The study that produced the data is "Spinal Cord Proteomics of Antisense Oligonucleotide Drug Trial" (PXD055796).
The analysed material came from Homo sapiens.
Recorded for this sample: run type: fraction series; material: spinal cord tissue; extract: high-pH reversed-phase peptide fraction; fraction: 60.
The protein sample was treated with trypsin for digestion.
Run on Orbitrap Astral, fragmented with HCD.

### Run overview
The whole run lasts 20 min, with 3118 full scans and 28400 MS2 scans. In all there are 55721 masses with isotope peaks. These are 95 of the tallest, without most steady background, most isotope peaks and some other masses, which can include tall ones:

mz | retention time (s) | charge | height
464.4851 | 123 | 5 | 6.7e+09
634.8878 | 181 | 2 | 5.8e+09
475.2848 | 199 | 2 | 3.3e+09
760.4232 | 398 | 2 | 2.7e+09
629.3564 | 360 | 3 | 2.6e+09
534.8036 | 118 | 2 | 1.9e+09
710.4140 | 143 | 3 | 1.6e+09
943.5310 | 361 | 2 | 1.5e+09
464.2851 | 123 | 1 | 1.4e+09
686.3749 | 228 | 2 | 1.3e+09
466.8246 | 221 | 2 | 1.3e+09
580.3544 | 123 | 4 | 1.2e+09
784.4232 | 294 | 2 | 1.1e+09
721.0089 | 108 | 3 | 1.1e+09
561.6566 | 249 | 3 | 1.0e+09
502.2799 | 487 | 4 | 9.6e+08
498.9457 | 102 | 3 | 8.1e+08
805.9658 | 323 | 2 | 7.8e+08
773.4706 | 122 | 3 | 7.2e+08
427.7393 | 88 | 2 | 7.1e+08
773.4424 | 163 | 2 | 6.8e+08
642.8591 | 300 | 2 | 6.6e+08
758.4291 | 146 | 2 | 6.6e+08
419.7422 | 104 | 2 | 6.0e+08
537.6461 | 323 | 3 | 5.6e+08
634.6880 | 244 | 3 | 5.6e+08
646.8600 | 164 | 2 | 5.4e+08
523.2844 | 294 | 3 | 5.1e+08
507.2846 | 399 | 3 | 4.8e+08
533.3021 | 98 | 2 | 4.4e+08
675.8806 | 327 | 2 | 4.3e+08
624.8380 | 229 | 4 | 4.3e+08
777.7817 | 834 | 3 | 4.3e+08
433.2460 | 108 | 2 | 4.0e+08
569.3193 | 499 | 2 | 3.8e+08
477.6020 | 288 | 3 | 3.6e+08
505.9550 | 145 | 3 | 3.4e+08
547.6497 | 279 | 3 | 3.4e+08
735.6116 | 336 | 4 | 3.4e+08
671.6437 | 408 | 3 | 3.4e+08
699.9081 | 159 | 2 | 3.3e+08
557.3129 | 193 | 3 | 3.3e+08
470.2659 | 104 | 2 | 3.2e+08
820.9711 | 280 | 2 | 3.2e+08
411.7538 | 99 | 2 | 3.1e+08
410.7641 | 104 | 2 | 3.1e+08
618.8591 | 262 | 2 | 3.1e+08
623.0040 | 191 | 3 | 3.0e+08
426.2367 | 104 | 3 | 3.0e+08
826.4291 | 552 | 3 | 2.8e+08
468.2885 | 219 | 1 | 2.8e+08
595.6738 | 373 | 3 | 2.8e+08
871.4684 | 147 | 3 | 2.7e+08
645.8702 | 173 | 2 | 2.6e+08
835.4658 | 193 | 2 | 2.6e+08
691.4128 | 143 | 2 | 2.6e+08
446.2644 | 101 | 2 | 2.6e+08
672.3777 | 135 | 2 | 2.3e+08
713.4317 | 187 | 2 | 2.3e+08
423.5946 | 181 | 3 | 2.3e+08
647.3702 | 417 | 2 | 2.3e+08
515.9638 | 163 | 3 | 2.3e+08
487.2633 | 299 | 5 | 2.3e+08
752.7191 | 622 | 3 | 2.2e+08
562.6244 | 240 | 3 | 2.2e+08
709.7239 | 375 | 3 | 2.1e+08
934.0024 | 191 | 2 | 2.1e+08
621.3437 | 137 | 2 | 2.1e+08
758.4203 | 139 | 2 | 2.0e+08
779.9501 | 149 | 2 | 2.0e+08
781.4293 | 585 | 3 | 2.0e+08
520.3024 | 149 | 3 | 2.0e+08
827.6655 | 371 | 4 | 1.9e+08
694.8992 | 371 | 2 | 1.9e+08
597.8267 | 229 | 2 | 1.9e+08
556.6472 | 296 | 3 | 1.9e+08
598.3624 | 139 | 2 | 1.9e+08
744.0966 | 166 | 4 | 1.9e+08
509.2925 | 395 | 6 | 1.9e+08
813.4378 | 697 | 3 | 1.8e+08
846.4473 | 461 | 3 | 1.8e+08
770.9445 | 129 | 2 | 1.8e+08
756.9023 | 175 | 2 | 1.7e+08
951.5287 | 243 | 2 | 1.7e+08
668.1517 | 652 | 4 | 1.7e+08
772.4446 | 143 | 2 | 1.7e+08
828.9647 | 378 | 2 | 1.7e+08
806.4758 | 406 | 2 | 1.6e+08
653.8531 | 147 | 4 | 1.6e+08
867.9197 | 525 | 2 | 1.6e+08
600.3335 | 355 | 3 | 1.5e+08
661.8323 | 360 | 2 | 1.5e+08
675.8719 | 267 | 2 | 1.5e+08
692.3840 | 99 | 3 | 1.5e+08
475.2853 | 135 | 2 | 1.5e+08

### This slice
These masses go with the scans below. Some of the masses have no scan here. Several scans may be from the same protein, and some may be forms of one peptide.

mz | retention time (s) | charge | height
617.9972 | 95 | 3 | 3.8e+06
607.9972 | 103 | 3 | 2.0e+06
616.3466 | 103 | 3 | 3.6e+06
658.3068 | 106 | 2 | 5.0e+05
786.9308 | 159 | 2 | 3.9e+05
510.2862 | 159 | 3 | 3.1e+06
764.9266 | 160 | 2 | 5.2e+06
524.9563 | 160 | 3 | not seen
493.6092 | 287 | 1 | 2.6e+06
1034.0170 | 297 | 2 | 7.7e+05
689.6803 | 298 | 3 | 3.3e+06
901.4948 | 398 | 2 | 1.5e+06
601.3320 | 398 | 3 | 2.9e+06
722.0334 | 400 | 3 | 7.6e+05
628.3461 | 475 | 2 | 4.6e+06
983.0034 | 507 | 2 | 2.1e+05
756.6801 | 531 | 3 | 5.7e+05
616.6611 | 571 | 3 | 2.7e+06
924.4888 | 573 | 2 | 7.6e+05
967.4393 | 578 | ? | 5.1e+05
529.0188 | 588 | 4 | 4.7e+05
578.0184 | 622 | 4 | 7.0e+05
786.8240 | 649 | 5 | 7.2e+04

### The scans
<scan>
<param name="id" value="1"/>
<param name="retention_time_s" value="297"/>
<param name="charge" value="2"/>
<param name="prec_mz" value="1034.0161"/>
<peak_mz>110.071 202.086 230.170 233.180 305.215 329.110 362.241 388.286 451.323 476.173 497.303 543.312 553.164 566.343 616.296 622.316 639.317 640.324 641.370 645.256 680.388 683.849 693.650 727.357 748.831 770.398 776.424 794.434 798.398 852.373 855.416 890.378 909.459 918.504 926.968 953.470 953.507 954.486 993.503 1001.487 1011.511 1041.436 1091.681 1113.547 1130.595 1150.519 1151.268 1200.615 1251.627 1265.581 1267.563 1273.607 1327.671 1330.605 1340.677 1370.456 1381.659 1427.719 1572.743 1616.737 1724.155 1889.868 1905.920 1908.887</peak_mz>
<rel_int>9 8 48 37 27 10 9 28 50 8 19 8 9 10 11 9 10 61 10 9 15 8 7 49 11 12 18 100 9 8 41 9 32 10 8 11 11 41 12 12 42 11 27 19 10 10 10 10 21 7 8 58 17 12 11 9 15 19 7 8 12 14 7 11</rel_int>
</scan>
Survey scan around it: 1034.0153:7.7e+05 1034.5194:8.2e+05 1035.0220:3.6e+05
ID: [+304.2071]-GYDSAGVGFDGGNDK[+304.2071]
Probability: 99%
Alternative assignments: -
Protein: Glutamine--fructose-6-phosphate aminotransferase [isomerizing] 1 (GFPT1, Q06210)
Assignments: 451.323 [y1 +K[+304.2071]], 566.343 [y2 +D], 680.388 [y3 +N], 794.434 [y5 +GG], 909.459 [y6 +D], 1113.547 [y8 +GF], 1340.677 [y11 +AGV], 1427.719 [y12 +S], 362.241 [b1 +[+304.2071]-G], 640.324 [b3 +YD], 727.357 [b4 +S], 798.398 [b5 +A], 855.416 [b6 +G], 954.486 [b7 +V], 1011.511 [b8 +G], 1273.607 [b10 +FD], 1330.605 [b11 +G], 1616.737 [b14 +GND], 776.424 [y5-H2O], 1251.627 [y10-H2O], 622.316 [b3-H2O], 993.503 [b8-H2O], 497.303 [a2], 770.398 [a5], 305.215 [intact tag]

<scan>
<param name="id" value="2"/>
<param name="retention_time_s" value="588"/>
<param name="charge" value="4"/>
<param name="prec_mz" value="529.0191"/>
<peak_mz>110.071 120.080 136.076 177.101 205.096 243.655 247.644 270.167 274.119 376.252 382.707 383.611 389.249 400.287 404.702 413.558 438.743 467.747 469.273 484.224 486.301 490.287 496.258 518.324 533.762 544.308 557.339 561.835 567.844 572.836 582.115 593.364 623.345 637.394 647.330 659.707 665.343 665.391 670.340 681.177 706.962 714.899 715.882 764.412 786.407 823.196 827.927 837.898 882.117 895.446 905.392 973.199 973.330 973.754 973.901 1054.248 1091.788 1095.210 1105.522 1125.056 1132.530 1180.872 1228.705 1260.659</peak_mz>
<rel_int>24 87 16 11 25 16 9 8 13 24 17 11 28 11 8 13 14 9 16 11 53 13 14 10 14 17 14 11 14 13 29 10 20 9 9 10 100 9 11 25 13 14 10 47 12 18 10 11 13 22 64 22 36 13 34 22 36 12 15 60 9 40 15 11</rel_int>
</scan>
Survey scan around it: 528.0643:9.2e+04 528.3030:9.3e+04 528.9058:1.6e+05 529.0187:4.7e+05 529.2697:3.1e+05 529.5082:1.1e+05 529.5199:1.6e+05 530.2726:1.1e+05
ID: [+304.2071]-ASSDVMLN[+0.9840]GFGGDAPTLR
Probability: 90%
Alternative assignments: -
Protein: Ankyrin-2 (ANK2, Q01484)
Assignments: 389.249 [y3 +TLR], 486.301 [y4 +P], 243.655 [y4++], 557.339 [y5 +A], 786.407 [y8 +GGD], 1105.522 [y11 +N[+0.9840]GF], 376.252 [b1 +[+304.2071]-A], 665.343 [b4 +SSD], 764.412 [b5 +V], 895.446 [b6 +M], 469.273 [y4-NH3], 270.167 [y5-H2O++], 647.330 [b4-H2O], 120.080 [F immonium]

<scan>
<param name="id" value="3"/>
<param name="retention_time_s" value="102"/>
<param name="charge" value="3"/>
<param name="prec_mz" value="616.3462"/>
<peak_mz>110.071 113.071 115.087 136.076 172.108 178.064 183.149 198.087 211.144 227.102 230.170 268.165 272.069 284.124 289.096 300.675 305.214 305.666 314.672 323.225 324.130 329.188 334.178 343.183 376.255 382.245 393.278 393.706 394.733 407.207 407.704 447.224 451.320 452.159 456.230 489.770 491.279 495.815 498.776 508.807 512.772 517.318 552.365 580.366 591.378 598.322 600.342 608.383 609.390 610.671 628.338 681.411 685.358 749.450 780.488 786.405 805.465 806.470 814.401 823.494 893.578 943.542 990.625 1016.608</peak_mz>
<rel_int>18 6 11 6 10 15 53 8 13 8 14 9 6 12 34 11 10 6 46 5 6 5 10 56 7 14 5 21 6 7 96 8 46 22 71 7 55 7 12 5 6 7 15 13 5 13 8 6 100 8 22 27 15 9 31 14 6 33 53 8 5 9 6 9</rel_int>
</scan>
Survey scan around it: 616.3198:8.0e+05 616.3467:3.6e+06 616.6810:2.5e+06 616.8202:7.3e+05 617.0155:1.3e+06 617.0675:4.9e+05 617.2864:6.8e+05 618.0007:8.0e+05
ID: [+304.2071]-ADHGEPIGR[+0.9840]GTK[+304.2071]
Probability: 90%
Alternative assignments: -
Protein: Heat shock protein HSP 90-beta (HSP90AB1, P08238) (or a close relative)
Assignments: 451.320 [y1 +K[+304.2071]], 552.365 [y2 +T], 609.390 [y3 +G], 823.494 [y5 +GR[+0.9840]], 517.318 [y7++ +PI], 376.255 [b1 +[+304.2071]-A], 491.279 [b2 +D], 628.338 [b3 +H], 314.672 [b3++], 685.358 [b4 +G], 343.183 [b4++], 814.401 [b5 +E], 407.704 [b5++], 456.230 [b6++ +P], 512.772 [b7++ +I], 591.378 [y3-H2O], 749.450 [y4-NH3], 806.470 [y5-NH3], 1016.608 [y7-NH3], 508.807 [y7-NH3++], 305.666 [b3-H2O++], 334.178 [b4-H2O++], 447.224 [b6-H2O++], 600.342 [a3], 786.405 [a5], 610.671 [precursor-NH3+++], 183.149 [int(PI-CO)], 211.144 [int(PI)], 227.102 [int(EP)], 268.165 [int(PIG)], 284.124 [int(GEP)], 324.130 [int(HGE)], 110.071 [H immonium], 305.214 [intact tag]

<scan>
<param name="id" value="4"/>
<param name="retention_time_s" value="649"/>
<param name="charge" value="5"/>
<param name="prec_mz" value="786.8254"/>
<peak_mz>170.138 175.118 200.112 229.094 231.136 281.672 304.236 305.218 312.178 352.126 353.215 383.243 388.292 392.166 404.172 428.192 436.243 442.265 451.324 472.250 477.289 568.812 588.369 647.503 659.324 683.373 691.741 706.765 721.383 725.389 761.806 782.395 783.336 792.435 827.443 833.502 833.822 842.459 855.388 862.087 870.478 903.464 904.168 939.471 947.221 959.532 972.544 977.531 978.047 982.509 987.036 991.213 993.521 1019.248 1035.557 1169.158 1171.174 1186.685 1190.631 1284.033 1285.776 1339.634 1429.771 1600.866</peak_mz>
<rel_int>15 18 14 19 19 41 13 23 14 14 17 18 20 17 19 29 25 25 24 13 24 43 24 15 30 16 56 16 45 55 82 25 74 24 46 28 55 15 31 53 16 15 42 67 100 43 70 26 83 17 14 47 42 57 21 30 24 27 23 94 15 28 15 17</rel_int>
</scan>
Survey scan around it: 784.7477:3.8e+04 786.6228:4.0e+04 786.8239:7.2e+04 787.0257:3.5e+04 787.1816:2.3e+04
ID: unassigned

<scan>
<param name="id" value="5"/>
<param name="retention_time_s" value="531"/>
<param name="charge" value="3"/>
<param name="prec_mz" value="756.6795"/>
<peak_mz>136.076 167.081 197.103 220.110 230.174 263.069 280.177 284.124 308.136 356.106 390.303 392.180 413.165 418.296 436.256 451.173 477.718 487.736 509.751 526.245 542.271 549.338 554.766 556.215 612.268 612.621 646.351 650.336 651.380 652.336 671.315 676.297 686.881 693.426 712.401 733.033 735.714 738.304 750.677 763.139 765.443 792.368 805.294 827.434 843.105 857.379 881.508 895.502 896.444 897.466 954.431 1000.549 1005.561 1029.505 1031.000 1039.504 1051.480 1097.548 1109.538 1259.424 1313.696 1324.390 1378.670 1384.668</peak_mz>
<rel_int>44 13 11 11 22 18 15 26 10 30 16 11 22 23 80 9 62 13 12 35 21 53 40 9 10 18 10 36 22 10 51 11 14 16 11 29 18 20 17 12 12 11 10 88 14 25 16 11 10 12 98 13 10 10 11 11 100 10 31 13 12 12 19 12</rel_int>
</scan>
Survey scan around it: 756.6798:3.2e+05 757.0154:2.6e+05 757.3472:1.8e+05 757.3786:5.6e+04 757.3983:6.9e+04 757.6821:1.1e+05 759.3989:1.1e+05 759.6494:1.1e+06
ID: [+304.2071]-MLYDM[+15.9949]ENPPADEYFGR
Probability: 99%
Alternative assignments: -
Protein: Lipoma-preferred partner (LPP, Q93052)
Assignments: 542.271 [y4], 671.315 [y5 +E], 857.379 [y7 +AD], 954.431 [y8 +P], 477.718 [y8++], 1051.480 [y9 +P], 526.245 [y9++], 436.256 [b1 +[+304.2071]-M], 549.338 [b2 +L], 712.401 [b3 +Y], 827.434 [b4 +D], 1039.504 [b6-CH4SO], 750.677 [precursor-H2O+++], 263.069 [int(DM[+15.9949])], 284.124 [int(PAD)], 392.180 [int(LYD)], 413.165 [int(PADE)], 136.076 [Y immonium]

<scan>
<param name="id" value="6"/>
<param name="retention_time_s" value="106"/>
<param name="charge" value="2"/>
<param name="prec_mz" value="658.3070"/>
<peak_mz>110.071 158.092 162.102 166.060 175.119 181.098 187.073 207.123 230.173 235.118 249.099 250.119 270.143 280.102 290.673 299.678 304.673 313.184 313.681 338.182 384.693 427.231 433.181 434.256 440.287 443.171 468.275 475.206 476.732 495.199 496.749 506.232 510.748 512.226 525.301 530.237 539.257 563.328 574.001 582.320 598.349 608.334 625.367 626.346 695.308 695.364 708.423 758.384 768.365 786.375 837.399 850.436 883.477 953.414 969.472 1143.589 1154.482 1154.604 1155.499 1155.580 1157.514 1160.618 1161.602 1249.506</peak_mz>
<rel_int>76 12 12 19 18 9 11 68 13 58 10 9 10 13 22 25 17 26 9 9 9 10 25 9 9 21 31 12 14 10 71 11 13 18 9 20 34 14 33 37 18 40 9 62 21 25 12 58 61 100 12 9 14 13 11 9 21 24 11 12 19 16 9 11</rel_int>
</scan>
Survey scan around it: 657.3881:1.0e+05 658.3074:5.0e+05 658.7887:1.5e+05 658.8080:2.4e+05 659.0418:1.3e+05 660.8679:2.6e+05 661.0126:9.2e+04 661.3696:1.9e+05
ID: [+304.2071]-YGTC[+57.0215]PHGGY
Probability: 99%
Alternative assignments: -
Protein: Asparagine--tRNA ligase, cytoplasmic (NARS1, O43776)
Assignments: 433.181 [y4], 530.237 [y5 +P], 468.275 [b1 +[+304.2071]-Y], 525.301 [b2 +G], 626.346 [b3 +T], 786.375 [b4 +C[+57.0215]], 510.748 [b6++ +PH], 539.257 [b7++ +G], 608.334 [b3-H2O], 768.365 [b4-H2O], 440.287 [a1], 598.349 [a3], 758.384 [a4], 110.071 [H immonium]

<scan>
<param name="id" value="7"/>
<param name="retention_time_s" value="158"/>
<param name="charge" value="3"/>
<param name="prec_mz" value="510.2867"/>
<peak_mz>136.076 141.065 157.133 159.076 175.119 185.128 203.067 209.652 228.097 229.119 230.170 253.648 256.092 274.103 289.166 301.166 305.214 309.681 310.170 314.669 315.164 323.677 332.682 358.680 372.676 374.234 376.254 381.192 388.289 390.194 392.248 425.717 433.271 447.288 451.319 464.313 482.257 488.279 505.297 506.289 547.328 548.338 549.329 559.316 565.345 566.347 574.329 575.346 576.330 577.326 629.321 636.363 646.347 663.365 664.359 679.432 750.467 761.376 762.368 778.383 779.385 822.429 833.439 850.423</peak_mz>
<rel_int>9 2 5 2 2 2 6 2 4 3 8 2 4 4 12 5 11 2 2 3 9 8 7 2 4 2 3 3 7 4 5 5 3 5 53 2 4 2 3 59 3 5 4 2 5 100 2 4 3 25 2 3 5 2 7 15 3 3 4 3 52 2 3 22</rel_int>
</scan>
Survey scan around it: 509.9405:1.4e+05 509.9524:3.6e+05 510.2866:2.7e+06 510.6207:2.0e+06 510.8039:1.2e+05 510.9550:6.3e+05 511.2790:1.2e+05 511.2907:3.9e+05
ID: [+304.2071]-SNASDALDK[+304.2071]
Probability: 99%
Alternative assignments: -
Protein: Heat shock protein HSP 90-beta (HSP90AB1, P08238) (or a close relative)
Assignments: 451.319 [y1 +K[+304.2071]], 566.347 [y2 +D], 679.432 [y3 +L], 750.467 [y4 +A], 392.248 [b1 +[+304.2071]-S], 506.289 [b2 +N], 577.326 [b3 +A], 664.359 [b4 +S], 779.385 [b5 +D], 850.423 [b6 +A], 548.338 [y2-H2O], 488.279 [b2-H2O], 559.316 [b3-H2O], 646.347 [b4-H2O], 761.376 [b5-H2O], 549.329 [a3], 636.363 [a4], 822.429 [a6], 141.065 [int(AS-H2O)], 157.133 [int(AL-CO)], 159.076 [int(AS)], 185.128 [int(AL)], 203.067 [int(SD)], 229.119 [int(LD)], 256.092 [int(ASD-H2O)], 274.103 [int(ASD)], 305.214 [intact tag]

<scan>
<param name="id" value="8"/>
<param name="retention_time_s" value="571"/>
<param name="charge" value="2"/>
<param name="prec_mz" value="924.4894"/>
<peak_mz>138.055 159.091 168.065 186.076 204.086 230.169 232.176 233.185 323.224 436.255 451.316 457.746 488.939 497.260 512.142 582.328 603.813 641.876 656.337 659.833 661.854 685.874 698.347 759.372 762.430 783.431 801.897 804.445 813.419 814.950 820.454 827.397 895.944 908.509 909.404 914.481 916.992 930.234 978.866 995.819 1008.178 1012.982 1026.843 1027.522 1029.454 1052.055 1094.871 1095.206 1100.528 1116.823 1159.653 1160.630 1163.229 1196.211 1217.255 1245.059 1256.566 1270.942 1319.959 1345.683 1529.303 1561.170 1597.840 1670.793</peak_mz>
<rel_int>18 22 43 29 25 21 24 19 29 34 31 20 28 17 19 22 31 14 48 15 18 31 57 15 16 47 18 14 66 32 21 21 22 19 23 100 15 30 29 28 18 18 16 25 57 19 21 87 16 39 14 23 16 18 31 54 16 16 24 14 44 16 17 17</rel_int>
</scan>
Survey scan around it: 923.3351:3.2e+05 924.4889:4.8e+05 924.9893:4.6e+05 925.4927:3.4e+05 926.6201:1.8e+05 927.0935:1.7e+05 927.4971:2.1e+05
ID: [+304.2071]-MFDELEQEAK[+304.2071]
Probability: 90%
Alternative assignments: -
Protein: Ankyrin-2 (ANK2, Q01484)
Assignments: 451.316 [y1 +K[+304.2071]], 908.509 [y5], 436.255 [b1 +[+304.2071]-M], 698.347 [b3 +FD], 827.397 [b4 +E], 762.430 [y4-NH3]

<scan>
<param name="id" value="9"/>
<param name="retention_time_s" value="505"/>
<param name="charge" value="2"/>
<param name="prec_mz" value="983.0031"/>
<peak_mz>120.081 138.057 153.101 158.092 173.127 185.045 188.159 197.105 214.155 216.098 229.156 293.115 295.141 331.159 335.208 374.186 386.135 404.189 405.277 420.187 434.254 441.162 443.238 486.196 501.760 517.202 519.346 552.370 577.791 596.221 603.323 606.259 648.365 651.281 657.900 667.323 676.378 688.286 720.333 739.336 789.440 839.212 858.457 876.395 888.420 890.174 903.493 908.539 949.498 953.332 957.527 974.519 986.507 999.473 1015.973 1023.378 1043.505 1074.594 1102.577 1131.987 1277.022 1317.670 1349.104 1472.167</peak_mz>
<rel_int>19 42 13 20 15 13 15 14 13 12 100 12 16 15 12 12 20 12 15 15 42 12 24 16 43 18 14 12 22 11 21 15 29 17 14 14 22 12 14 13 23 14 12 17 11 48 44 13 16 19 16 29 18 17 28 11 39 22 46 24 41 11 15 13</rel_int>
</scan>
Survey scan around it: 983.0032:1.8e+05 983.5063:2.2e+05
ID: [+304.2071]-EGANINAQSQNGFTPL
Probability: 75%
Alternative assignments: -
Protein: Ankyrin-2 (ANK2, Q01484), if the peptide is right
Assignments: 229.156 [y2 +PL], 434.254 [b1 +[+304.2071]-E], 789.440 [b5], 903.493 [b6 +N], 974.519 [b7 +A], 1102.577 [b8 +Q], 1317.670 [b10 +SQ], 420.187 [int(NGFT)], 120.081 [F immonium]

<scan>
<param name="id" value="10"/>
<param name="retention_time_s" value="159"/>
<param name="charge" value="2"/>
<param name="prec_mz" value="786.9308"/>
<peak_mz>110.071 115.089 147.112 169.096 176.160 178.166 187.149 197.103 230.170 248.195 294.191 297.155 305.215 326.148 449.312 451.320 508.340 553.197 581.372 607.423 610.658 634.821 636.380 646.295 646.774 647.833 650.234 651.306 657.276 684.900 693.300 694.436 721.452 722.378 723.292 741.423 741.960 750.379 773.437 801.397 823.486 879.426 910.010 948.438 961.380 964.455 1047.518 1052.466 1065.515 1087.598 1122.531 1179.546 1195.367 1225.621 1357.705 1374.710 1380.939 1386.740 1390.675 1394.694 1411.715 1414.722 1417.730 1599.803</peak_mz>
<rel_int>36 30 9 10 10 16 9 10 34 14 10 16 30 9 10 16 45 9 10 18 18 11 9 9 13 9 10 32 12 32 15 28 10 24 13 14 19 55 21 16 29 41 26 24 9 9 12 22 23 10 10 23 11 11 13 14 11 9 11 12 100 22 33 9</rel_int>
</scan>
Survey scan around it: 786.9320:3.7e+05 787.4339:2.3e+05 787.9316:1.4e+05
ID: [+304.2071]-C[+57.0215]GEVESVGK[+304.2071]
Probability: 99%
Alternative assignments: -
Protein: Importin-13 (IPO13, O94829)
Assignments: 451.320 [y1 +K[+304.2071]], 508.340 [y2 +G], 694.436 [y4 +SV], 823.486 [y5 +E], 651.306 [b3 +[+304.2071]-C[+57.0215]GE], 750.379 [b4 +V], 879.426 [b5 +E], 1065.515 [b7 +SV], 1122.531 [b8 +G], 948.438 [b6-H2O], 1047.518 [b7-H2O], 722.378 [a4], 305.215 [intact tag]

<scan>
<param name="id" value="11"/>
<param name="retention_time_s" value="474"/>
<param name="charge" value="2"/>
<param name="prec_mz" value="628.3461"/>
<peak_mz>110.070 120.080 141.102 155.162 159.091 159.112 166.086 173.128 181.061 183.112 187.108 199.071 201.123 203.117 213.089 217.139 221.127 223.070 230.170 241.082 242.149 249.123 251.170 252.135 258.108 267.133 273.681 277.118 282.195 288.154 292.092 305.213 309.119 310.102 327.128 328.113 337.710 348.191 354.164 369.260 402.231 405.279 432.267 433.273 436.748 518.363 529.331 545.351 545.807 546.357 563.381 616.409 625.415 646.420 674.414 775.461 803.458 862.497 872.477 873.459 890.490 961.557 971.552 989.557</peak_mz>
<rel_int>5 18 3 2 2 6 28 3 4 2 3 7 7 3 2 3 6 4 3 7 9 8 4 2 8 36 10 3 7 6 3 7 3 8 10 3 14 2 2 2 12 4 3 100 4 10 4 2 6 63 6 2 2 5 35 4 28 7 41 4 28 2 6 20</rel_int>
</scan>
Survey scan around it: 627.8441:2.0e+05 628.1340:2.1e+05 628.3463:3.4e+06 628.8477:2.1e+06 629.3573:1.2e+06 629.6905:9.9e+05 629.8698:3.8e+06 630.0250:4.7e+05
ID: [+304.2071]-QIQESVTF
Probability: 99%
Alternative assignments: -
Protein: Ankyrin-2 (ANK2, Q01484)
Assignments: 166.086 [y1 +F], 267.133 [y2 +T], 433.273 [b1 +[+304.2071]-Q], 546.357 [b2 +I], 674.414 [b3 +Q], 803.458 [b4 +E], 890.490 [b5 +S], 989.557 [b6 +V], 249.123 [y2-H2O], 348.191 [y3-H2O], 529.331 [b2-NH3], 872.477 [b5-H2O], 873.459 [b5-NH3], 971.552 [b6-H2O], 405.279 [a1], 518.363 [a2], 646.420 [a3], 775.461 [a4], 862.497 [a5], 961.557 [a6], 159.112 [int(SV-CO)], 173.128 [int(VT-CO)], 183.112 [int(VT-H2O)], 187.108 [int(SV)], 201.123 [int(VT)], 242.149 [int(IQ)], 258.108 [int(QE)], 288.154 [int(SVT)], 120.080 [F immonium], 305.213 [intact tag]

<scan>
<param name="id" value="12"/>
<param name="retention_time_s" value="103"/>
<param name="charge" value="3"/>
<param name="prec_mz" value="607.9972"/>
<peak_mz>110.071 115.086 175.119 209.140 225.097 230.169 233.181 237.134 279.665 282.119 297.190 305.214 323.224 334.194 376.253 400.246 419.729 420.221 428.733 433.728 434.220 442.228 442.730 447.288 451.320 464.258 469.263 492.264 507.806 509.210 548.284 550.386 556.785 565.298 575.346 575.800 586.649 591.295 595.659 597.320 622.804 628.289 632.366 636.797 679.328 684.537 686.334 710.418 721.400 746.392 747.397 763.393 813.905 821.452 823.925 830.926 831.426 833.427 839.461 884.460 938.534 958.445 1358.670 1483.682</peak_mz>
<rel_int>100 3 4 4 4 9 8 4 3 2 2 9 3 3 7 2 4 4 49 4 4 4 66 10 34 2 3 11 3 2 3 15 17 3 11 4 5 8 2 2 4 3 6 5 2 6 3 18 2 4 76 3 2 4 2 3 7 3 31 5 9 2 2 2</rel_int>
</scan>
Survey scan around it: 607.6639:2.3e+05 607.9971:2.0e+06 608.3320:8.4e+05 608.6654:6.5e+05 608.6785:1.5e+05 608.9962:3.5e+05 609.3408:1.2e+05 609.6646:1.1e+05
ID: [+304.2071]-AAQGDHVEC[+57.0215]VK[+304.2071]
Probability: 99%
Alternative assignments: -
Protein: Ankyrin-2 (ANK2, Q01484)
Assignments: 451.320 [y1 +K[+304.2071]], 550.386 [y2 +V], 710.418 [y3 +C[+57.0215]], 839.461 [y4 +E], 938.534 [y5 +V], 376.253 [b1 +[+304.2071]-A], 447.288 [b2 +A], 575.346 [b3 +Q], 632.366 [b4 +G], 747.397 [b5 +D], 884.460 [b6 +H], 442.730 [b6++], 492.264 [b7++ +V], 556.785 [b8++ +E], 636.797 [b9++ +C[+57.0215]], 686.334 [b10++ +V], 821.452 [y4-H2O], 1358.670 [y9-NH3], 433.728 [b6-H2O++], 434.220 [b6-NH3++], 628.289 [b9-NH3++], 209.140 [int(HV-CO)], 237.134 [int(HV)], 110.071 [H immonium], 305.214 [intact tag]

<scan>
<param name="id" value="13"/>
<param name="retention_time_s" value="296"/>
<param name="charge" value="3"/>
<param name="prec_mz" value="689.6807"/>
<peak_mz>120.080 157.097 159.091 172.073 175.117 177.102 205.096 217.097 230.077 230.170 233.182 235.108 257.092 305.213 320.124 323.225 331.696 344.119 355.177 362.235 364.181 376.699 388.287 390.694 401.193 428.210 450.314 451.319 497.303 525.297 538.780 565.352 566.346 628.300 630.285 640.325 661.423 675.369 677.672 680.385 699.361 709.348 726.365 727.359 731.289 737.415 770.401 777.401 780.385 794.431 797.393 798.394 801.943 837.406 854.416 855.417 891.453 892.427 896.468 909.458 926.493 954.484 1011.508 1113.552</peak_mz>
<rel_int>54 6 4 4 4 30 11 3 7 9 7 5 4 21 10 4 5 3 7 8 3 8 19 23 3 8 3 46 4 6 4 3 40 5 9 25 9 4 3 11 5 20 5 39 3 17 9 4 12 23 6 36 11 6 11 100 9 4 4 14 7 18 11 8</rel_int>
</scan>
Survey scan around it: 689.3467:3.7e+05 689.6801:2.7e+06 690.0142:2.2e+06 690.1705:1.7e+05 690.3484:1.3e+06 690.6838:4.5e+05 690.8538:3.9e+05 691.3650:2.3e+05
Same neutral mass as scan 1, in a different charge state and at about the same time. The peaks in common include that scan's b7, b8, y1, y2, y3, y5, y6 and y8.
ID: [+304.2071]-GYDSAGVGFDGGNDK[+304.2071]
Probability: 99%
Alternative assignments: -
Protein: Glutamine--fructose-6-phosphate aminotransferase [isomerizing] 1 (GFPT1, Q06210)
Assignments: 451.319 [y1 +K[+304.2071]], 566.346 [y2 +D], 680.385 [y3 +N], 737.415 [y4 +G], 794.431 [y5 +G], 909.458 [y6 +D], 1113.552 [y8 +GF], 362.235 [b1 +[+304.2071]-G], 525.297 [b2 +Y], 640.325 [b3 +D], 727.359 [b4 +S], 798.394 [b5 +A], 855.417 [b6 +G], 954.484 [b7 +V], 1011.508 [b8 +G], 331.696 [y3-H2O++], 777.401 [y5-NH3], 891.453 [y6-H2O], 892.427 [y6-NH3], 709.348 [b4-H2O], 780.385 [b5-H2O], 837.406 [b6-H2O], 497.303 [a2], 699.361 [a4], 770.401 [a5], 926.493 [a7], 157.097 [int(GV)], 172.073 [int(GN)], 177.102 [int(GF-CO)], 205.096 [int(GF)], 230.077 [int(ND)], 320.124 [int(GFD)], 344.119 [int(DGGN)], 120.080 [F immonium], 305.213 [intact tag]

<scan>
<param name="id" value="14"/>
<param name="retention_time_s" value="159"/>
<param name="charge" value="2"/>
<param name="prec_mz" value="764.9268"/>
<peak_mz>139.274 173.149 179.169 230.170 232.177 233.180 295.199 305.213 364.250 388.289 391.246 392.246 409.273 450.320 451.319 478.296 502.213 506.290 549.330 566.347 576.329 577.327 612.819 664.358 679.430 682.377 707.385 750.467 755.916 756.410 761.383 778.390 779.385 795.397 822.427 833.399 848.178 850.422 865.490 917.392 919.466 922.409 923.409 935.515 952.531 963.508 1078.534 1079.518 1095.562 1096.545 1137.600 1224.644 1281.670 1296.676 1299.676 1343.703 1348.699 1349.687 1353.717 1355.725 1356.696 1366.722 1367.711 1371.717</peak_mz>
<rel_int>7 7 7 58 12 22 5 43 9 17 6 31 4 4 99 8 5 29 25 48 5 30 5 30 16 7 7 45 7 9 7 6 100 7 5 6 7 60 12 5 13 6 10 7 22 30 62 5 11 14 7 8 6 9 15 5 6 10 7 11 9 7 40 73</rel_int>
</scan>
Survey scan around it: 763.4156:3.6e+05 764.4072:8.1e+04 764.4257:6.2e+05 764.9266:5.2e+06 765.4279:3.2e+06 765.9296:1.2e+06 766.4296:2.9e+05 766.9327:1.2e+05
The same neutral mass as scan 7, in a different charge state and at about the same time. Recurring here: scan 7's b3, b4, b5, b6, y1, y2, y3 and y4.
ID: [+304.2071]-SNASDALDK[+304.2071]
Probability: 99%
Alternative assignments: -
Protein: Heat shock protein HSP 90-beta (HSP90AB1, P08238) (or a close relative)
Assignments: 451.319 [y1 +K[+304.2071]], 566.347 [y2 +D], 679.430 [y3 +L], 750.467 [y4 +A], 865.490 [y5 +D], 952.531 [y6 +S], 1137.600 [y8 +NA], 392.246 [b1 +[+304.2071]-S], 506.290 [b2 +N], 577.327 [b3 +A], 664.358 [b4 +S], 779.385 [b5 +D], 850.422 [b6 +A], 963.508 [b7 +L], 1078.534 [b8 +D], 833.399 [b6-NH3], 364.250 [a1], 478.296 [a2], 549.330 [a3], 822.427 [a6], 935.515 [a7], 755.916 [precursor-H2O++], 756.410 [precursor-NH3++], 305.213 [intact tag]

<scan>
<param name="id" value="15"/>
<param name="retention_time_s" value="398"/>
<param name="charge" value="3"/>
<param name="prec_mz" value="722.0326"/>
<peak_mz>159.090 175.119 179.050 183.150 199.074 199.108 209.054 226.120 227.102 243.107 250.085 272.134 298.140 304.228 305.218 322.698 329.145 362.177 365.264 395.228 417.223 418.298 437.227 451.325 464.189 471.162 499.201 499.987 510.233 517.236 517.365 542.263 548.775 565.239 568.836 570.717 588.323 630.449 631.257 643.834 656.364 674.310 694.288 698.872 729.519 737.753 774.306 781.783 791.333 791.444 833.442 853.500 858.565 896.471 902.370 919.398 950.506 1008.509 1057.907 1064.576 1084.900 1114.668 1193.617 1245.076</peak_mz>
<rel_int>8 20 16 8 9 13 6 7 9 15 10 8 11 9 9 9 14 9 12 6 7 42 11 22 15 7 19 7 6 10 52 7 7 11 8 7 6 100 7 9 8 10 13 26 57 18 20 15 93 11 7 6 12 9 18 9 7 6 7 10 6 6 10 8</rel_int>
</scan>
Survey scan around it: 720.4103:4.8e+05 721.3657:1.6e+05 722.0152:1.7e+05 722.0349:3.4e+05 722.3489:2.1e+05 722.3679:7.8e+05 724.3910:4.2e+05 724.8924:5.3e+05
ID: [+304.2071]-LVIVESADNQPETC[+57.0215]ER
Probability: 99%
Alternative assignments: -
Protein: Ankyrin-2 (ANK2, Q01484)
Assignments: 175.119 [y1 +R], 464.189 [y3 +C[+57.0215]E], 565.239 [y4 +T], 694.288 [y5 +E], 791.333 [y6 +P], 919.398 [y7 +Q], 418.298 [b1 +[+304.2071]-L], 517.365 [b2 +V], 630.449 [b3 +I], 729.519 [b4 +V], 858.565 [b5 +E], 774.306 [y6-NH3], 902.370 [y7-NH3], 199.108 [int(PE-CO)], 227.102 [int(PE)], 243.107 [int(NQ)]

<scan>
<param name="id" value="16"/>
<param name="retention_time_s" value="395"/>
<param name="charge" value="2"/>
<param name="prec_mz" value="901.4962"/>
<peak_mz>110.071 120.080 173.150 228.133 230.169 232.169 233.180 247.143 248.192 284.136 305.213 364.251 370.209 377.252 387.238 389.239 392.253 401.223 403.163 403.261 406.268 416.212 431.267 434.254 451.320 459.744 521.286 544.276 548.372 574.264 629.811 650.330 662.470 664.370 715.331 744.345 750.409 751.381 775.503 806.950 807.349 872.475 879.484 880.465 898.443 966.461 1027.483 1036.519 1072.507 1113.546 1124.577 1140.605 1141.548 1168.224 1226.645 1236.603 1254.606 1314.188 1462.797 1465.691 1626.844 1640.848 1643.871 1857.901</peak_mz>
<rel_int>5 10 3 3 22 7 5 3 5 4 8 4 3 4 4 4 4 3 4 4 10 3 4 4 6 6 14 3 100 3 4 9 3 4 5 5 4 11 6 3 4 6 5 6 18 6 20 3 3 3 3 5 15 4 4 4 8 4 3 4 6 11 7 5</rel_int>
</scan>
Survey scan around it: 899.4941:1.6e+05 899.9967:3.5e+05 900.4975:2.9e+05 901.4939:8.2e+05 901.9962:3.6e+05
ID: [+304.2071]-TDETFENLPK[+304.2071]
Probability: 99%
Alternative assignments: -
Protein: Ankyrin-2 (ANK2, Q01484)
Assignments: 451.320 [y1 +K[+304.2071]], 548.372 [y2 +P], 775.503 [y4 +NL], 406.268 [b1 +[+304.2071]-T], 521.286 [b2 +D], 650.330 [b3 +E], 751.381 [b4 +T], 898.443 [b5 +F], 1027.483 [b6 +E], 1141.548 [b7 +N], 1254.606 [b8 +L], 1236.603 [b8-H2O], 228.133 [int(NL)], 120.080 [F immonium], 305.213 [intact tag]

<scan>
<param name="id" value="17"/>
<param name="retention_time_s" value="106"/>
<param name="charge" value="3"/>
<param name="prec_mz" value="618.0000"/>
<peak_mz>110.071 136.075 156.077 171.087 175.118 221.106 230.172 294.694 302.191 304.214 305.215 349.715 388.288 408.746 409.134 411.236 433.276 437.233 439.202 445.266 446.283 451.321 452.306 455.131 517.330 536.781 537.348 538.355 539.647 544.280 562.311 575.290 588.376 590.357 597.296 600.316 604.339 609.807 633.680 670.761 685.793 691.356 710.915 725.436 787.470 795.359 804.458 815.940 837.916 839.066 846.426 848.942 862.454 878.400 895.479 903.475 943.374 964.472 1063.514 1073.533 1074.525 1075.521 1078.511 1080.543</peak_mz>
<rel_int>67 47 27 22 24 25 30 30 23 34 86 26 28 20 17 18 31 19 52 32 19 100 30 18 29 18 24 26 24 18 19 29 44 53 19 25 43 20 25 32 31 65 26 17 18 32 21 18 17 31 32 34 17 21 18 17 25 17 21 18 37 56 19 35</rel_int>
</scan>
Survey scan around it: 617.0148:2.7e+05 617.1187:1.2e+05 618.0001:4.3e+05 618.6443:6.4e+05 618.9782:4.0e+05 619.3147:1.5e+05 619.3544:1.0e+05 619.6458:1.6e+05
ID: [+304.2071]-QEELC[+57.0215]TAQHK[+304.2071]
Probability: 99%
Alternative assignments: -
Protein: Ankyrin-2 (ANK2, Q01484)
Assignments: 451.321 [y1 +K[+304.2071]], 588.376 [y2 +H], 294.694 [y2++], 787.470 [y4 +AQ], 433.276 [b1 +[+304.2071]-Q], 562.311 [b2 +E], 691.356 [b3 +E], 964.472 [b5 +LC[+57.0215]], 110.071 [H immonium], 305.215 [intact tag]

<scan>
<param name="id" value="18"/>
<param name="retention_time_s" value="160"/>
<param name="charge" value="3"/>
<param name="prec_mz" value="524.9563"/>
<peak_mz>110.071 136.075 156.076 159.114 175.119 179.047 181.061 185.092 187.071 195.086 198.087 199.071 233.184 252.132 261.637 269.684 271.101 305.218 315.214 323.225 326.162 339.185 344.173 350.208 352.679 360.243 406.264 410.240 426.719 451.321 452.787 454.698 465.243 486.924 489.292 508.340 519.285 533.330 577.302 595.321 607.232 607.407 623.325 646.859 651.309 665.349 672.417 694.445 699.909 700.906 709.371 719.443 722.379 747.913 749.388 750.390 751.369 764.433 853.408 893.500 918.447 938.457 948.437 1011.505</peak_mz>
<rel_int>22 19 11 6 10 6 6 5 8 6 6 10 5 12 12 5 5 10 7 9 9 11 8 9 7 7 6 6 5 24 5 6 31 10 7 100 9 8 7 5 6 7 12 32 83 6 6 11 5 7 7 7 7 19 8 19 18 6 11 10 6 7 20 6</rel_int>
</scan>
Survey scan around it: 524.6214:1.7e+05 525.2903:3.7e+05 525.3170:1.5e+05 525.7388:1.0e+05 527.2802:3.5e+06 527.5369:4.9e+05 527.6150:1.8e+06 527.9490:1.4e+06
The same neutral mass as scan 10, at another charge and at about the same time. Shared peaks include scan 10's b3, b4, y1, y2 and y4.
ID: [+304.2071]-C[+57.0215]GEVESVGK[+304.2071]
Probability: 99%
Alternative assignments: -
Protein: Importin-13 (IPO13, O94829)
Assignments: 451.321 [y1 +K[+304.2071]], 508.340 [y2 +G], 607.407 [y3 +V], 694.445 [y4 +S], 465.243 [b1 +[+304.2071]-C[+57.0215]], 651.309 [b3 +GE], 750.390 [b4 +V], 948.437 [b6-H2O], 623.325 [a3], 722.379 [a4], 519.285 [precursor-NH3+++], 187.071 [int(GE)]

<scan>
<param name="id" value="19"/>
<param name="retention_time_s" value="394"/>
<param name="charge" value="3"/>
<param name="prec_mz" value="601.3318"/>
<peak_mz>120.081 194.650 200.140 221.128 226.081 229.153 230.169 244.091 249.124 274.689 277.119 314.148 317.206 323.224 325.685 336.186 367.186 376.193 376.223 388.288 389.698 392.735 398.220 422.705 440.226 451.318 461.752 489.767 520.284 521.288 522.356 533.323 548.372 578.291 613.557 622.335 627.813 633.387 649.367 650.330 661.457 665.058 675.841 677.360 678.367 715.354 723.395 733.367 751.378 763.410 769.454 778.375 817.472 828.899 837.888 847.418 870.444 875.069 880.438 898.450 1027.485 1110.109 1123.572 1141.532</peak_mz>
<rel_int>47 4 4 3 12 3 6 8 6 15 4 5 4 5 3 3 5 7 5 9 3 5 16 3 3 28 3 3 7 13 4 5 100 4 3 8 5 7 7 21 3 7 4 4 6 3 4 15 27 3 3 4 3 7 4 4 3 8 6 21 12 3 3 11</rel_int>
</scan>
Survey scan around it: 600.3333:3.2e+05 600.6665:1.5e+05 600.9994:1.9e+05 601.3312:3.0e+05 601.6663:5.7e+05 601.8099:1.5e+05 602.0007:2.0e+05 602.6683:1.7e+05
Same neutral mass as scan 16, at another charge and at about the same time. Shared peaks include scan 16's b2, b3, b4, b5, b6, b7, y1 and y2.
ID: [+304.2071]-TDETFENLPK[+304.2071]
Probability: 99%
Alternative assignments: -
Protein: Ankyrin-2 (ANK2, Q01484)
Assignments: 451.318 [y1 +K[+304.2071]], 548.372 [y2 +P], 274.689 [y2++], 661.457 [y3 +L], 521.288 [b2 +[+304.2071]-TD], 650.330 [b3 +E], 751.378 [b4 +T], 898.450 [b5 +F], 1027.485 [b6 +E], 1141.532 [b7 +N], 733.367 [b4-H2O], 880.438 [b5-H2O], 622.335 [a3], 221.128 [int(TF-CO)], 226.081 [int(EN-H2O)], 244.091 [int(EN)], 249.124 [int(TF)], 277.119 [int(FE)], 120.081 [F immonium]

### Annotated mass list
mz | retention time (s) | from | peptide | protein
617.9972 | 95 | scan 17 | [+304.2071]-QEELC[+57.0215]TAQHK[+304.2071] | ANK2
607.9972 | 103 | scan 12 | [+304.2071]-AAQGDHVEC[+57.0215]VK[+304.2071] | ANK2
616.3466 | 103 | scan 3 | [+304.2071]-ADHGEPIGR[+0.9840]GTK[+304.2071] | HSP90AB1 (or a close relative)
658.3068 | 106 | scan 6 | [+304.2071]-YGTC[+57.0215]PHGGY | NARS1
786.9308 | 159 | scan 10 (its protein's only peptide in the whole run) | [+304.2071]-C[+57.0215]GEVESVGK[+304.2071] | IPO13 (rests on one peptide)
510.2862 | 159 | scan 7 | [+304.2071]-SNASDALDK[+304.2071] | HSP90AB1 (or a close relative)
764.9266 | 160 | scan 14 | [+304.2071]-SNASDALDK[+304.2071] | HSP90AB1 (or a close relative)
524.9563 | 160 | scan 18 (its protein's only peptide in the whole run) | [+304.2071]-C[+57.0215]GEVESVGK[+304.2071] | IPO13 (rests on one peptide)
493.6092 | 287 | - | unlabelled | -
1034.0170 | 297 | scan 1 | [+304.2071]-GYDSAGVGFDGGNDK[+304.2071] | GFPT1
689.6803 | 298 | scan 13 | [+304.2071]-GYDSAGVGFDGGNDK[+304.2071] | GFPT1
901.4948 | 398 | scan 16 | [+304.2071]-TDETFENLPK[+304.2071] | ANK2
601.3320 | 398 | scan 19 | [+304.2071]-TDETFENLPK[+304.2071] | ANK2
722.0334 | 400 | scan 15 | [+304.2071]-LVIVESADNQPETC[+57.0215]ER | ANK2
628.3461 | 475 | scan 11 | [+304.2071]-QIQESVTF | ANK2
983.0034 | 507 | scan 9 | [+304.2071]-EGANINAQSQNGFTPL (uncertain) | ANK2, if the peptide is right
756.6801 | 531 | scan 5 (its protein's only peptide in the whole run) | [+304.2071]-MLYDM[+15.9949]ENPPADEYFGR | LPP (rests on one peptide)
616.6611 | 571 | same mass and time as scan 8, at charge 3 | [+304.2071]-MFDELEQEAK[+304.2071] | ANK2
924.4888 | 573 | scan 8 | [+304.2071]-MFDELEQEAK[+304.2071] | ANK2
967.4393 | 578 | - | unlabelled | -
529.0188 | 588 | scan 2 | [+304.2071]-ASSDVMLN[+0.9840]GFGGDAPTLR | ANK2
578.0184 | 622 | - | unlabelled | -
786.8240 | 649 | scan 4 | unlabelled | -

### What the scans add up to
- Scans 2, 8, 11, 12, 15, 16, 17 and 19: 7 peptides of Ankyrin-2 (ANK2, Q01484). These scans cover residues 339-349, 1242-1259, 1306-1313, 2597-2606, 2879-2888, 3683-3692 and 3846-3861 of its 3957 residues. Scan 9 may belong here too.
- Scans 3, 7 and 14: 2 peptides of Heat shock protein HSP 90-beta (HSP90AB1, P08238). These scans cover residues 45-53 and 169-180 of its 724 residues. Each could also come from a close relative.